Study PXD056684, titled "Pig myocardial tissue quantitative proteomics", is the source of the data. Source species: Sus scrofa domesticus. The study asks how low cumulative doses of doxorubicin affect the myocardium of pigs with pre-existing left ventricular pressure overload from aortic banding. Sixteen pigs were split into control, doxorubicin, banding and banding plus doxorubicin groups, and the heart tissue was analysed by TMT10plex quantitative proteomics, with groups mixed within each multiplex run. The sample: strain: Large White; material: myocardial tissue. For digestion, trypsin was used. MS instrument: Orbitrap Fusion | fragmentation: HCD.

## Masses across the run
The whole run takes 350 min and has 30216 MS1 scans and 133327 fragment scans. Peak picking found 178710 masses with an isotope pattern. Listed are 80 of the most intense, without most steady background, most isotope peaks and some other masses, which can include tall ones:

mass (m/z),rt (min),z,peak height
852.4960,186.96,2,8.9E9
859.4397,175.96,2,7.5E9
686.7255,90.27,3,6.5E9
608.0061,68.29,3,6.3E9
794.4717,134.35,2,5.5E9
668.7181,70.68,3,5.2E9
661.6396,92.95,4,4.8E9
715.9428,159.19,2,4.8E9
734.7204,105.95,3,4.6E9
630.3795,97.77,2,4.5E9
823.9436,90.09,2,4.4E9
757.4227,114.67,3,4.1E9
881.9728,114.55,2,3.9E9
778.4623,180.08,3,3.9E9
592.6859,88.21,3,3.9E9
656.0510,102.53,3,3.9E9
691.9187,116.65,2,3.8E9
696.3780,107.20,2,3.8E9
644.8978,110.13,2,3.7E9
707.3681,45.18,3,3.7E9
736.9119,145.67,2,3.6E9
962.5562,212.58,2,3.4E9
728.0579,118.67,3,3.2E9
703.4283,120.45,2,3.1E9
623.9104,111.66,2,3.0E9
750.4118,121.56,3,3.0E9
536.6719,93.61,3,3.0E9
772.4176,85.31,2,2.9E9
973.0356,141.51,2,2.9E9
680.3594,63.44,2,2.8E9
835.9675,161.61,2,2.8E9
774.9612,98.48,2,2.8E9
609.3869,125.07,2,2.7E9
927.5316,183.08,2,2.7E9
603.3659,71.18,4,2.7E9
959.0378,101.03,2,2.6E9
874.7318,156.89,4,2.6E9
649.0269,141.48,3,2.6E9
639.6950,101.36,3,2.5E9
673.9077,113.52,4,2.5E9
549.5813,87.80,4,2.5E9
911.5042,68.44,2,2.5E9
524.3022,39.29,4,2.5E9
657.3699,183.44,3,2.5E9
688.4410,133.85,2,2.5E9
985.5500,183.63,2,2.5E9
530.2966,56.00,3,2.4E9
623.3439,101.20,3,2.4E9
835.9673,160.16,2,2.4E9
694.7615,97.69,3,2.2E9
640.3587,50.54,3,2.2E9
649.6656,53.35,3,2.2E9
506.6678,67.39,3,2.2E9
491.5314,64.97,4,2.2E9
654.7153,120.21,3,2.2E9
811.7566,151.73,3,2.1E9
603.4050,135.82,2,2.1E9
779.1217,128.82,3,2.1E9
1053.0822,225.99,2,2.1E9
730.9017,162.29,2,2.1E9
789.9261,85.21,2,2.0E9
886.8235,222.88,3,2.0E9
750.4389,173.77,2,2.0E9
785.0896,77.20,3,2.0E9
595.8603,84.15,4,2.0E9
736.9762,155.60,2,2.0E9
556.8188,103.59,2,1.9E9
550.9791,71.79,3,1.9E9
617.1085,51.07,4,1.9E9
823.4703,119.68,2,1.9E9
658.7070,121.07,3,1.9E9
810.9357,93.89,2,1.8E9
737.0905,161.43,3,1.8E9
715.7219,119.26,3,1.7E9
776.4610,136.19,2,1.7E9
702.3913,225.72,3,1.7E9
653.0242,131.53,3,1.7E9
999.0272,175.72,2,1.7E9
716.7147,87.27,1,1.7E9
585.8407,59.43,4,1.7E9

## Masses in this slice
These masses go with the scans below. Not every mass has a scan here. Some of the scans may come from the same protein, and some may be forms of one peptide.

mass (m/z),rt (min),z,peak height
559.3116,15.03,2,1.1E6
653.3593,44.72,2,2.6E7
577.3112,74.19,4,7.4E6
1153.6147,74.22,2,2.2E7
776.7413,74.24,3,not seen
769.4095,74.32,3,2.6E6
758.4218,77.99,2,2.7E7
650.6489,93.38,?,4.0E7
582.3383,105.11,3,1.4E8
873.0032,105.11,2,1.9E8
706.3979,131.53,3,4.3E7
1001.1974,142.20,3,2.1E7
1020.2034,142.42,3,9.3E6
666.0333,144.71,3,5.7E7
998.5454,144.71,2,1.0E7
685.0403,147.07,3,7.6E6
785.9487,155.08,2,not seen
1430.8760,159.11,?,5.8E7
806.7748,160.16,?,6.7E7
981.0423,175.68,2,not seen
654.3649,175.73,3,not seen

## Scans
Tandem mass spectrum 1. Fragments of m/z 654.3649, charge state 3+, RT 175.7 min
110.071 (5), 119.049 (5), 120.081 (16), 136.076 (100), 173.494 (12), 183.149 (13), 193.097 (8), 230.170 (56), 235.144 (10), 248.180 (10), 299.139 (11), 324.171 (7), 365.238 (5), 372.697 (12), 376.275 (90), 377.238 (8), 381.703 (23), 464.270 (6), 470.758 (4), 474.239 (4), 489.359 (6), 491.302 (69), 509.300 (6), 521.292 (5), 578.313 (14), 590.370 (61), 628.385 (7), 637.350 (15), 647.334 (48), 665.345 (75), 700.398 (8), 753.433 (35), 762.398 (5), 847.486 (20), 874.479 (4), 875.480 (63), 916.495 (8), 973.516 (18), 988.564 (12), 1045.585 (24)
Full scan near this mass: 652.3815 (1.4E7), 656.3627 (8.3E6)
Peak identities: 120.081 [F immonium], 136.076 [Y immonium], 230.170 [tag ion], 376.275 [y1], 377.238 [b1], 464.270 [b2], 491.302 [y2], 521.292 [b3], 578.313 [b4], 590.370 [y3], 637.350 [a5], 647.334 [b5-H2O], 665.345 [b5], 753.433 [y4], 762.398 [b6], 847.486 [a7], 875.480 [b7], 916.495 [y5], 973.516 [y6], 988.564 [b8], 1045.585 [b9]
Likeliest peptide: (tmt)-FSGGSPILGYYVDK(tmt) [tentative] or (tmt)-FSGGSPIIGYYVDK(tmt) [tentative]
Leucine and isoleucine cannot be told apart here.

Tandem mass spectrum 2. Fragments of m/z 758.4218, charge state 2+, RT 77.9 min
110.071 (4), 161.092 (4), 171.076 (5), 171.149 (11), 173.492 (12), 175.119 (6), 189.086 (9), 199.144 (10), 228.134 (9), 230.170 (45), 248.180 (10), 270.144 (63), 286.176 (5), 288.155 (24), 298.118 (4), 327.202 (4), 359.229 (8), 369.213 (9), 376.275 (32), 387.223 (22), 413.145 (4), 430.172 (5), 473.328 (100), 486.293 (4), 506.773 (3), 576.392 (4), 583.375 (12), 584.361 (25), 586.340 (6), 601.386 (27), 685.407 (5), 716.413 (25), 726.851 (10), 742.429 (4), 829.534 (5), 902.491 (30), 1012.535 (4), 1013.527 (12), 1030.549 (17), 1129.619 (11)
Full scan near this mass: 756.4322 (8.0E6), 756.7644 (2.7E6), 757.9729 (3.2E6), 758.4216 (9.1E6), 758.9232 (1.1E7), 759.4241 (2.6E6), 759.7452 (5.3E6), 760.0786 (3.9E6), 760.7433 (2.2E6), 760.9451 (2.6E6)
Peak identities: 161.092 [a2], 171.076 [b2-H2O], 171.149 [int. VV-CO], 189.086 [b2], 199.144 [int. VV], 228.134 [int. VQ], 230.170 [tag ion], 270.144 [b3-H2O], 286.176 [int. SVV], 288.155 [b3], 327.202 [int. VVQ], 359.229 [a4], 369.213 [b4-H2O], 376.275 [y1], 387.223 [b4], 430.172 [int. QWD], 473.328 [y2], 486.293 [b5], 506.773 [y6-H2O++], 583.375 [y3-H2O], 584.361 [y3-NH3], 601.386 [y3], 716.413 [y4], 902.491 [y5], 1012.535 [y6-H2O], 1013.527 [y6-NH3], 1030.549 [y6], 1129.619 [y7]
Likeliest peptide: TSVVVQWDQPK(tmt) [firm]

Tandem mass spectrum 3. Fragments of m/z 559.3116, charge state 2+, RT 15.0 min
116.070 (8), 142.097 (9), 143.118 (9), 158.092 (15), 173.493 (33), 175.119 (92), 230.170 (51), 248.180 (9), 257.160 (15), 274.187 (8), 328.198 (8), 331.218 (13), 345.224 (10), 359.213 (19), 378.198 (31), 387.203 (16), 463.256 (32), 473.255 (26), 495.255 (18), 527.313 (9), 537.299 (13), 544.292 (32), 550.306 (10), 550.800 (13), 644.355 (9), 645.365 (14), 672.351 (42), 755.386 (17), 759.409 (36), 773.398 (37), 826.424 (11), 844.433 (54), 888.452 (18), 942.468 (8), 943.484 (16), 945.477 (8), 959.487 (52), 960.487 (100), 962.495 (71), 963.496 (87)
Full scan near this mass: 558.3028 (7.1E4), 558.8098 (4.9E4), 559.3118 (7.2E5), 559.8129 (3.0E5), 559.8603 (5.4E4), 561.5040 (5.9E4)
Peak identities: 158.092 [y1-NH3], 175.119 [y1], 230.170 [tag ion], 257.160 [y2-NH3], 274.187 [y2], 328.198 [y3-NH3], 331.218 [a1], 345.224 [y3], 359.213 [b1], 473.255 [b2], 544.292 [b3], 550.306 [parent-H2O++], 550.800 [parent-NH3++], 644.355 [a4], 645.365 [y6], 672.351 [b4], 755.386 [b5-H2O], 759.409 [y7], 773.398 [b5], 826.424 [b6-H2O], 844.433 [b6]
Likeliest peptide: (tmt)-ENAQTAVR [firm]

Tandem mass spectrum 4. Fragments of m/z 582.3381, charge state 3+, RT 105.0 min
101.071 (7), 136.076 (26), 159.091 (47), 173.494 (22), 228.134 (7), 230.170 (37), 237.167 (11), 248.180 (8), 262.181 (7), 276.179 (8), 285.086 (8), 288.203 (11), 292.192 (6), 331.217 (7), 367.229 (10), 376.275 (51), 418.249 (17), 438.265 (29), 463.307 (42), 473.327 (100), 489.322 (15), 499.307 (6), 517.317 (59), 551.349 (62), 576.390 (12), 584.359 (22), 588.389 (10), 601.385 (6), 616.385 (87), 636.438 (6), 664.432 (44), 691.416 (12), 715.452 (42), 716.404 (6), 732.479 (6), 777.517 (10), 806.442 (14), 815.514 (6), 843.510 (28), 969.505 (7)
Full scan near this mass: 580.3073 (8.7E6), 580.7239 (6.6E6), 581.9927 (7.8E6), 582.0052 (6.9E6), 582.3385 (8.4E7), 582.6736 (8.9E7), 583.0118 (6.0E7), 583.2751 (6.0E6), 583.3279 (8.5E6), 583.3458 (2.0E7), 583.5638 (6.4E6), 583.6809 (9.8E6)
Against scan 2, the neutral mass is about 229.16 Da heavier. The peaks in common include that scan's y1, y2 and y3. Shifted by that mass: scan 2's b2 to 418.249, b3 to 517.317, b4 to 616.385, b5 to 715.452.
Peak identities: 101.071 [Q immonium], 159.091 [W immonium], 228.134 [int. VQ], 230.170 [tag ion], 237.167 [y2++], 331.217 [b1], 376.275 [y1], 418.249 [b2], 473.327 [y2], 489.322 [a3], 499.307 [b3-H2O], 517.317 [b3], 584.359 [y3-NH3], 588.389 [a4], 601.385 [y3], 616.385 [b4], 715.452 [b5], 815.514 [a6], 843.510 [b6]
Likeliest peptide: (tmt)-TSVVVQWDQPK(tmt) [firm]
Probable co-eluting peptide: (tmt)-HALIIYDDLSK(tmt) (3+), giving 438.265 [b2], 463.307 [y2], 551.349 [b3], 576.390 [y3], 664.432 [b4], 691.416 [y4], 777.517 [b5], 806.442 [y5], 969.505 [y6]

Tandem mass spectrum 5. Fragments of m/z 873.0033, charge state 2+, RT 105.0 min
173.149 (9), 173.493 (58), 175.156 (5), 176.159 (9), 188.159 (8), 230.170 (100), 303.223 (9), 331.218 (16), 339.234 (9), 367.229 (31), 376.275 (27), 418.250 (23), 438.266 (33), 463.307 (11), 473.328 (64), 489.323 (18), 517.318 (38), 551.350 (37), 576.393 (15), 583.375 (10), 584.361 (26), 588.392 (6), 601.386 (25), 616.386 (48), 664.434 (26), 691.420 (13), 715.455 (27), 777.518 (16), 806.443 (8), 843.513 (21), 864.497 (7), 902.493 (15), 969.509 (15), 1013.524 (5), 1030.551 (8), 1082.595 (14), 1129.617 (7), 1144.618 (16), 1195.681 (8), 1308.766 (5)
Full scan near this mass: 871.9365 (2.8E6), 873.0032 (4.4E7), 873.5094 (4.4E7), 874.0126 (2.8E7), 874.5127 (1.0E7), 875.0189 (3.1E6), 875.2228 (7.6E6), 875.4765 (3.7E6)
Same neutral mass as scan 4, at another charge and at about the same time. Shared peaks include that scan's b2, b3, b4, b5, b6, y1, y2 and y3.
Peak identities: 230.170 [tag ion], 303.223 [a1], 331.218 [b1], 376.275 [y1], 418.250 [b2], 473.328 [y2], 489.323 [a3], 517.318 [b3], 583.375 [y3-H2O], 584.361 [y3-NH3], 588.392 [a4], 601.386 [y3], 616.386 [b4], 715.455 [b5], 843.513 [b6], 864.497 [parent-NH3++], 902.493 [y5], 1013.524 [y6-NH3], 1030.551 [y6], 1129.617 [y7], 1144.618 [b8]
Likeliest peptide: (tmt)-TSVVVQWDQPK(tmt) [firm]
Probable co-eluting peptide: (tmt)-HALIIYDDLSK(tmt) (2+), giving 438.266 [b2], 463.307 [y2], 551.350 [b3], 576.393 [y3], 664.434 [b4], 691.420 [y4], 777.518 [b5], 806.443 [y5], 969.509 [y6], 1082.595 [y7], 1195.681 [y8], 1308.766 [y9]

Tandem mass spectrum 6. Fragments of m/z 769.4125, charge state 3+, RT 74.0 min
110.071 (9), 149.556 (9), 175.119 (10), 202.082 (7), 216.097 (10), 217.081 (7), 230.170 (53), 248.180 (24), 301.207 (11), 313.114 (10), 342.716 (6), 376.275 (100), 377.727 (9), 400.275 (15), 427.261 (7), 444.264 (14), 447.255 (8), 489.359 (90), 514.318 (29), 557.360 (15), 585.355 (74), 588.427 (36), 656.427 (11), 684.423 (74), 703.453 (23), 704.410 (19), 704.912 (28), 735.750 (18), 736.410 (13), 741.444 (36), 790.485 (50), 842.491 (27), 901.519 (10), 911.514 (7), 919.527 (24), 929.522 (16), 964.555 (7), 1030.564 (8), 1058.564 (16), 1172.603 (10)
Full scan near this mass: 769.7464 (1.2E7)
Peak identities: 202.082 [int. NS], 216.097 [int. SQ], 217.081 [int. SE], 230.170 [tag ion], 301.207 [b1], 376.275 [y1], 400.275 [b2], 489.359 [y2], 514.318 [b3], 557.360 [a4], 585.355 [b4], 588.427 [y3], 656.427 [a5], 684.423 [b5], 703.453 [y4], 741.444 [b6], 790.485 [y5], 842.491 [b7], 901.519 [y6-H2O], 911.514 [b8-H2O], 919.527 [y6], 929.522 [b8], 1030.564 [y7-NH3], 1058.564 [b9], 1172.603 [b10]
Likeliest peptide: (tmt)-AVNAVGTSENSQESDVIK(tmt) [firm]

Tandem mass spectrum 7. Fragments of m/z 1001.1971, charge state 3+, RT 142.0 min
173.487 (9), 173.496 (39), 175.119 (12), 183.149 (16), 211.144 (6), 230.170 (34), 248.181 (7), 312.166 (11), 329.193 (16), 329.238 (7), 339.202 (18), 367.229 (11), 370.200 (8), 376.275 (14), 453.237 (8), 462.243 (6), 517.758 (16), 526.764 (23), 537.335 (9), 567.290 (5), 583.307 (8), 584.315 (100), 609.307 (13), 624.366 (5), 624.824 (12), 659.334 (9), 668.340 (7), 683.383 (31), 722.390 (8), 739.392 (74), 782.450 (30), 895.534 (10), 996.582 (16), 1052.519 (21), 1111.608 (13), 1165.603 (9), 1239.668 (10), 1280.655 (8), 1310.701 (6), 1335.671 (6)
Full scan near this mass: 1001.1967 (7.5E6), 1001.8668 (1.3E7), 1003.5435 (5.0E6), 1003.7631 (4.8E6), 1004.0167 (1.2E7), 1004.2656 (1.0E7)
Peak identities: 175.119 [y1], 183.149 [int. PI-CO], 211.144 [int. PI], 230.170 [tag ion], 312.166 [y3-NH3], 329.193 [y3], 339.202 [int. PIQ], 367.229 [b1], 370.200 [b5++], 453.237 [b7-H2O++], 462.243 [b7++], 517.758 [b8-H2O++], 526.764 [b8++], 537.335 [b3], 567.290 [y6-NH3], 583.307 [b9++], 584.315 [y6], 624.366 [b4], 624.824 [b10-H2O++], 668.340 [b11-H2O++], 683.383 [y7], 739.392 [b5], 782.450 [y8], 895.534 [y9], 996.582 [y10], 1052.519 [b8], 1111.608 [y11], 1165.603 [b9], 1239.668 [y12], 1280.655 [y25-H2O++], 1310.701 [y13], 1335.671 [b11-H2O]
Likeliest peptide: (tmt)-HGLSDPSEITSPIQAQDTIVVPSAPGR [firm]

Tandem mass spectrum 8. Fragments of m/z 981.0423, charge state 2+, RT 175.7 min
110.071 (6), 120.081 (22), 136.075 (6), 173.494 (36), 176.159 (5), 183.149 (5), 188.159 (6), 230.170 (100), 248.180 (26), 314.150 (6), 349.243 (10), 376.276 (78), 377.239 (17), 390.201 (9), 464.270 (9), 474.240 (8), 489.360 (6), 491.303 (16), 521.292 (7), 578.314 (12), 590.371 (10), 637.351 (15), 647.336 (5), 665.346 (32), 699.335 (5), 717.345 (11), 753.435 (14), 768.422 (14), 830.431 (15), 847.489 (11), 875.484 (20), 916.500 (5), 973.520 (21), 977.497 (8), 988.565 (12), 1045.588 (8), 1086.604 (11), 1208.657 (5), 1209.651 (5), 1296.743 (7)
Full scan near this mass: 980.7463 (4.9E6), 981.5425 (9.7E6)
Peak identities: 120.081 [F immonium], 136.075 [Y immonium], 230.170 [tag ion], 349.243 [a1], 376.276 [y1], 377.239 [b1], 464.270 [b2], 491.303 [y2], 521.292 [b3], 578.314 [b4], 590.371 [y3], 637.351 [a5], 647.336 [b5-H2O], 665.346 [b5], 753.435 [y4], 847.489 [a7], 875.484 [b7], 916.500 [y5], 973.520 [y6], 988.565 [b8], 1045.588 [b9], 1086.604 [y7], 1208.657 [b10], 1209.651 [b10 isotope], 1296.743 [y9]
Likeliest peptide: (tmt)-FSGGSPILGYYVDK(tmt) [tentative] or (tmt)-FSGGSPIIGYYVDK(tmt) [tentative]
Leucine and isoleucine cannot be told apart here.

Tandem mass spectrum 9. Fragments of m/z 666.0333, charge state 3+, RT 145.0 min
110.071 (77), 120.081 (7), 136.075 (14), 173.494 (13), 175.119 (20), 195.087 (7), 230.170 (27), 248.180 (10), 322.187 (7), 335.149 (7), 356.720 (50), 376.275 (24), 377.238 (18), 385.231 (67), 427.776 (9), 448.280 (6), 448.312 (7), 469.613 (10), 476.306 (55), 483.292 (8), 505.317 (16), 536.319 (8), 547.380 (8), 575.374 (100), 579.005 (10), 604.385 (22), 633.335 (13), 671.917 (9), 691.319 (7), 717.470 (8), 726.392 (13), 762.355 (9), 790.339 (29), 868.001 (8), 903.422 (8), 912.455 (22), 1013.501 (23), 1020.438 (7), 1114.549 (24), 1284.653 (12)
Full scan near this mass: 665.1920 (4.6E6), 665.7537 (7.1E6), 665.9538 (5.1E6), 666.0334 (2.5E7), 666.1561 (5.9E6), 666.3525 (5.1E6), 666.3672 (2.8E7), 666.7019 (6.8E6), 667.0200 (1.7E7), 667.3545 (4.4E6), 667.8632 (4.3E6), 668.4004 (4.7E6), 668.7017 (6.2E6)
Peak identities: 110.071 [H immonium], 120.081 [F immonium], 136.075 [Y immonium], 175.119 [y1], 195.087 [int. HG], 230.170 [tag ion], 322.187 [y2], 356.720 [b4++], 377.238 [b1], 385.231 [b5++], 448.312 [a2], 476.306 [b2], 483.292 [b7-H2O++], 547.380 [a3], 575.374 [b3], 726.392 [y5], 912.455 [y7], 1013.501 [y8], 1114.549 [y9], 1284.653 [y11]
Likeliest peptide: (tmt)-FVVHGLTTGEQYIFR [firm]
Probable co-eluting peptide: (tmt)-DDGGTDITNYIVEK(tmt) (3+), giving 376.275 [y1], 505.317 [y2], 604.385 [y3], 717.470 [y4], 790.339 [b6], 903.422 [b7]

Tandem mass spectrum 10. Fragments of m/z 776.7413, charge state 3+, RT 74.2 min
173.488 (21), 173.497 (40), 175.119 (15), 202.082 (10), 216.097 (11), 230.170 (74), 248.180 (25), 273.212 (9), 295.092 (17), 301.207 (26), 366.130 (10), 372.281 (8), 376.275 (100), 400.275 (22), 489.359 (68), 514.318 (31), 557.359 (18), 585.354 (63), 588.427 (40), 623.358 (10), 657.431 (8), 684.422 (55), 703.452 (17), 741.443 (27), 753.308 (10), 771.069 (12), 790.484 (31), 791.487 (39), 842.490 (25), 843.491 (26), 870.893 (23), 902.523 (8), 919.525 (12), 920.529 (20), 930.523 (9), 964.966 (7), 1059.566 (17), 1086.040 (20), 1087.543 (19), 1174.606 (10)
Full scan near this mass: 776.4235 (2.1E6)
Relative to scan 6, the neutral mass is about 21.99 Da heavier. Recurring here: scan 6's b5, b6, b7, y1, y2, y3, y4 and y5.
Peak identities: 202.082 [int. NS], 216.097 [int. SQ], 230.170 [tag ion], 273.212 [a1], 301.207 [b1], 372.281 [a2], 376.275 [y1], 400.275 [b2], 489.359 [y2], 514.318 [b3], 557.359 [a4], 585.354 [b4], 588.427 [y3], 684.422 [b5], 703.452 [y4], 741.443 [b6], 771.069 [parent-NH3+++], 790.484 [y5], 842.490 [b7], 843.491 [b7 isotope], 964.966 [y16++]
Likeliest peptide: (tmt)-AVNAVGTSENSQESDVIK(tmt) with a sodium ion in place of a proton (+21.982 Da) (unlocalised) [good]

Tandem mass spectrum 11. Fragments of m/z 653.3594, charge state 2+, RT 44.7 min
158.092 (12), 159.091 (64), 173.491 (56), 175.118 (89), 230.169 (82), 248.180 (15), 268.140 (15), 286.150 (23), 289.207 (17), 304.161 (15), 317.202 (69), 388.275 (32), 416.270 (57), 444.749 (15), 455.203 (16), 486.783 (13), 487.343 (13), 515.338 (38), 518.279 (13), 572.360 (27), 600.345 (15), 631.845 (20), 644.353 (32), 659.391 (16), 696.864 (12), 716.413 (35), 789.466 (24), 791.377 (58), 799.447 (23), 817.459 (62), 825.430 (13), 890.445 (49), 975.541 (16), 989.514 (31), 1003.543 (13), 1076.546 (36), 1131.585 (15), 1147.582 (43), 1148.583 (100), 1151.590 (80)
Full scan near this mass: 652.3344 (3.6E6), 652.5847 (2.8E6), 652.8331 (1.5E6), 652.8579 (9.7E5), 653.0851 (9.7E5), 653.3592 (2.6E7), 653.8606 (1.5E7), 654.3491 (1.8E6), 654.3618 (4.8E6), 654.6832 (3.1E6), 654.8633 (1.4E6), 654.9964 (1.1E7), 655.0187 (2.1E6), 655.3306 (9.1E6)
Peak identities: 158.092 [y1-NH3], 159.091 [W immonium], 175.118 [y1], 230.169 [tag ion], 286.150 [y2-NH3], 289.207 [a1], 317.202 [b1], 388.275 [a2], 416.270 [b2], 487.343 [a3], 515.338 [b3], 572.360 [b4], 644.353 [parent-H2O++], 659.391 [b5], 716.413 [b6], 789.466 [a7], 791.377 [y7], 799.447 [b7-H2O], 817.459 [b7], 890.445 [y8], 975.541 [a8], 989.514 [y9], 1003.543 [b8]
Likeliest peptide: (tmt)-SVVGSGTWQR [firm]

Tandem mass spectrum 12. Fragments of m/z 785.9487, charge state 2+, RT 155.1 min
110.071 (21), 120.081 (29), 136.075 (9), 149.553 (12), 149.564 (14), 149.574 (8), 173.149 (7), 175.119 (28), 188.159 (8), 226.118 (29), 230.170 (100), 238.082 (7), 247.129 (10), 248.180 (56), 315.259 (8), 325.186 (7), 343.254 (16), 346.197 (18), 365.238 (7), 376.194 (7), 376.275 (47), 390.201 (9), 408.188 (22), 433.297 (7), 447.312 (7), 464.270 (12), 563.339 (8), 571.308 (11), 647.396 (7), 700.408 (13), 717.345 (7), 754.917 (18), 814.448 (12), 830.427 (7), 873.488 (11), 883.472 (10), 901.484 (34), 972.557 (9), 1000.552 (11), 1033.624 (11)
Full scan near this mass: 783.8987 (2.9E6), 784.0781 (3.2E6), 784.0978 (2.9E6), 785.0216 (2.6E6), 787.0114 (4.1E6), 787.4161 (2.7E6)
Peak identities: 120.081 [F immonium], 136.075 [Y immonium], 230.170 [tag ion], 365.238 [a1], 376.275 [y1], 433.297 [y2], 464.270 [b2], 563.339 [b3]
Likeliest peptide: (tmt)-YAVFDLAEGK(tmt) [good]

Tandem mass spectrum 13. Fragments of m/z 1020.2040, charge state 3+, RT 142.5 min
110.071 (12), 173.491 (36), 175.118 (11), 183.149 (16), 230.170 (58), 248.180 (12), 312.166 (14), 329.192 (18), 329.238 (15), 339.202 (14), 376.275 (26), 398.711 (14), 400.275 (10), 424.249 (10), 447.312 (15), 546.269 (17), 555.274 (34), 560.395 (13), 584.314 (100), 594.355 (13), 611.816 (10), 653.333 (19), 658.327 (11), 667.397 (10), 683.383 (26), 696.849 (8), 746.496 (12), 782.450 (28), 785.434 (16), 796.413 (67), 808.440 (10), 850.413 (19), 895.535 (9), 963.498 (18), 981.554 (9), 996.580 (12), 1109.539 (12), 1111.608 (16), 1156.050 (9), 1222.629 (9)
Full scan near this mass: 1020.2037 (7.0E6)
Compared with scan 7, the neutral mass is about 57.02 Da heavier. The peaks in common include that scan's y1, y3, y6, y7, y8, y9, y10 and y11. Moved by the same mass, divided by the ion's charge: scan 7's b1 to 424.249, b3 to 594.355, b5 to 796.413, b5++ to 398.711, b8 to 1109.539.
Peak identities: 110.071 [H immonium], 175.118 [y1], 230.170 [tag ion], 312.166 [y3-NH3], 329.192 [y3], 339.202 [int. PIQ], 398.711 [b5++], 424.249 [b1], 546.269 [b8-H2O++], 555.274 [b8++], 584.314 [y6], 594.355 [b3], 611.816 [b9++], 653.333 [b10-H2O++], 683.383 [y7], 696.849 [b11-H2O++], 782.450 [y8], 796.413 [b5], 895.535 [y9], 996.580 [y10], 1109.539 [b8], 1111.608 [y11], 1222.629 [b9]
Likeliest peptide: (tmt)-H(cam)GLSDPSEITSPIQAQDTIVVPSAPGR [fair]

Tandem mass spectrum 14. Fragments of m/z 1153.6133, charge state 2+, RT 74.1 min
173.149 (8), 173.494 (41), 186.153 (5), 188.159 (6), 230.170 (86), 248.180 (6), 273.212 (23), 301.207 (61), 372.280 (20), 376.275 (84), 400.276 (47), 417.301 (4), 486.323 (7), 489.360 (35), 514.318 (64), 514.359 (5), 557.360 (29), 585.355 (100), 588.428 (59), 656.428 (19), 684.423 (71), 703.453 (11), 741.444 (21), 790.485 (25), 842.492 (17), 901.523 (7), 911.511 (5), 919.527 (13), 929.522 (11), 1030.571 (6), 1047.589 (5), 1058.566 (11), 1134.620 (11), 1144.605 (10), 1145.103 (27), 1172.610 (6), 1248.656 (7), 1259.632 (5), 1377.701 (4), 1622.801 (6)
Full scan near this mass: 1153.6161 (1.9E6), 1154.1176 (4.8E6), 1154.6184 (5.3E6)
Same neutral mass as scan 6, in a different charge state and at about the same time. Recurring here: scan 6's b9, b10, y1, y2, y3, y4, y5 and y6.
Peak identities: 230.170 [tag ion], 273.212 [a1], 301.207 [b1], 372.280 [a2], 376.275 [y1], 400.276 [b2], 486.323 [a3], 489.360 [y2], 514.318 [b3], 557.360 [a4], 585.355 [b4], 588.428 [y3], 656.428 [a5], 684.423 [b5], 703.453 [y4], 741.444 [b6], 790.485 [y5], 842.492 [b7], 901.523 [y6-H2O], 911.511 [b8-H2O], 919.527 [y6], 929.522 [b8], 1030.571 [a9], 1047.589 [y7], 1058.566 [b9], 1134.620 [y8], 1144.605 [parent-H2O++], 1145.103 [parent-NH3++], 1172.610 [b10], 1248.656 [y9], 1259.632 [b11], 1377.701 [y10], 1622.801 [y13]
Likeliest peptide: (tmt)-AVNAVGTSENSQESDVIK(tmt) [firm]

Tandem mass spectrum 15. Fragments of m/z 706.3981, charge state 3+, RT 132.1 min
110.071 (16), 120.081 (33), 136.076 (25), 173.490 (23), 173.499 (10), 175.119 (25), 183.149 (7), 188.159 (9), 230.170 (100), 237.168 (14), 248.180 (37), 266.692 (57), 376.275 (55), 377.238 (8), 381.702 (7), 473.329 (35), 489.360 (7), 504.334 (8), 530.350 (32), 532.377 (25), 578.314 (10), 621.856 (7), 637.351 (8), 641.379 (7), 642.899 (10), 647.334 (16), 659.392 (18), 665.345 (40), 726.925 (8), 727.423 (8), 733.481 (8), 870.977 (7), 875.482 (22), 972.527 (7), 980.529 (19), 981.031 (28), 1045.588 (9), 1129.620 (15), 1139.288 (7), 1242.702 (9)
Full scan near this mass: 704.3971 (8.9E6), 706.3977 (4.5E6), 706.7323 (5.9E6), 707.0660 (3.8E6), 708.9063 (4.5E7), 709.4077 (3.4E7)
Peak identities: 120.081 [F immonium], 136.076 [Y immonium], 175.119 [y1], 230.170 [tag ion], 266.692 [y2++], 377.238 [b1], 532.377 [y2], 578.314 [b4], 621.856 [y8++], 637.351 [a5], 647.334 [b5-H2O], 665.345 [b5], 726.925 [y10++], 727.423 [y10++ isotope], 870.977 [y14++], 875.482 [b7], 1045.588 [b9], 1129.620 [y7], 1242.702 [y8]
Likeliest peptide: (tmt)-FSGGSPILGYYVDK(tmt)R [tentative] or (tmt)-FSGGSPIIGYYVDK(tmt)R [tentative]
Leucine and isoleucine cannot be told apart here.

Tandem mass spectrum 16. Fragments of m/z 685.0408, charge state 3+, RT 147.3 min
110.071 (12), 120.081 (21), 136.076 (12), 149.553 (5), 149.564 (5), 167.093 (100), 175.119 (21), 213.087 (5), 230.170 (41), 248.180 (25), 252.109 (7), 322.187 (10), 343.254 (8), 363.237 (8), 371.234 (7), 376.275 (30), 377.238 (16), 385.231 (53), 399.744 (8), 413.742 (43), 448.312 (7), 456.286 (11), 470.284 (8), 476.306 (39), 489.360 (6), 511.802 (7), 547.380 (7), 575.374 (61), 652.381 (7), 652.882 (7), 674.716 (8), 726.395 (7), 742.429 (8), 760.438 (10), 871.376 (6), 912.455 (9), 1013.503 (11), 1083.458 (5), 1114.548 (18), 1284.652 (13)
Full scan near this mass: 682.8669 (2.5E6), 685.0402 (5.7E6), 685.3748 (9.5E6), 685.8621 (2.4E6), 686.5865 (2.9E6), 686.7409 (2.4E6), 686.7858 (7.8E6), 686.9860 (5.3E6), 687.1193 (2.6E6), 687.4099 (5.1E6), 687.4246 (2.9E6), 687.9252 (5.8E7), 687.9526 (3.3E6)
Compared with scan 9, the neutral mass is about 57.02 Da heavier. The peaks in common include scan 9's b3, y1, y2, y5, y7, y8, y9 and y11. Shifted by that mass, divided by the ion's charge: that scan's b4++ to 385.231, b5++ to 413.742.
Peak identities: 110.071 [H immonium], 120.081 [F immonium], 136.076 [Y immonium], 175.119 [y1], 230.170 [tag ion], 252.109 [int. H(cam)G], 322.187 [y2], 377.238 [b1], 385.231 [b4++], 413.742 [b5++], 448.312 [a2], 470.284 [b6++], 476.306 [b2], 511.802 [b7-H2O++], 547.380 [a3], 575.374 [b3], 726.395 [y5], 912.455 [y7], 1013.503 [y8], 1114.548 [y9], 1284.652 [y11]
Likeliest peptide: (tmt)-FVVH(cam)GLTTGEQYIFR [good]

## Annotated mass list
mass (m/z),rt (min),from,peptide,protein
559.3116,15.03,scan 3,(tmt)-ENAQTAVR,MYOM2
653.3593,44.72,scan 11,(tmt)-SVVGSGTWQR,MYOM2
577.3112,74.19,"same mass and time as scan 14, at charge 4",(tmt)-AVNAVGTSENSQESDVIK(tmt),MYOM2
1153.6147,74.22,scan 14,(tmt)-AVNAVGTSENSQESDVIK(tmt),MYOM2
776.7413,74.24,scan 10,"(tmt)-AVNAVGTSENSQESDVIK(tmt) and a sodium ion in place of a proton (+21.982 Da), position not fixed by the fragments",MYOM2
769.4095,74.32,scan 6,(tmt)-AVNAVGTSENSQESDVIK(tmt),MYOM2
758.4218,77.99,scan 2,TSVVVQWDQPK(tmt),MYOM2
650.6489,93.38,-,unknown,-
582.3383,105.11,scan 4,(tmt)-TSVVVQWDQPK(tmt),MYOM2
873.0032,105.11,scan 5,(tmt)-TSVVVQWDQPK(tmt),MYOM2
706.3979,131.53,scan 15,(tmt)-FSGGSPILGYYVDK(tmt)R (I or L uncertain),MYOM2
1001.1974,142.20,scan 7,(tmt)-HGLSDPSEITSPIQAQDTIVVPSAPGR,MYOM2
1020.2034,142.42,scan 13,(tmt)-H(cam)GLSDPSEITSPIQAQDTIVVPSAPGR (uncertain),"MYOM2, if the peptide is right"
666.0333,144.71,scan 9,(tmt)-FVVHGLTTGEQYIFR,MYOM2
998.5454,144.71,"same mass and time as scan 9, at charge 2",(tmt)-FVVHGLTTGEQYIFR,MYOM2
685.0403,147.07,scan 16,(tmt)-FVVH(cam)GLTTGEQYIFR,MYOM2
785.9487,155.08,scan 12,(tmt)-YAVFDLAEGK(tmt),MYOM2
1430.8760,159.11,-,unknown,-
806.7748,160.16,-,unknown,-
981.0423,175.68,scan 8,(tmt)-FSGGSPILGYYVDK(tmt) (I or L uncertain),MYOM2
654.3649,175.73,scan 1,(tmt)-FSGGSPILGYYVDK(tmt) (I or L uncertain),MYOM2

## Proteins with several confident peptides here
- Scans 1, 2, 3, 4, 5, 6, 7, 8, 9, 10, 11, 12, 14, 15 and 16: 9 peptides of Myomesin 2 (MYOM2, A0A8D1E6J6). These scans cover residues 571-588, 592-601, 613-639, 648-658, 691-705, 708-725 and 758-772 of its 1484 residues. Scan 13 may belong here too.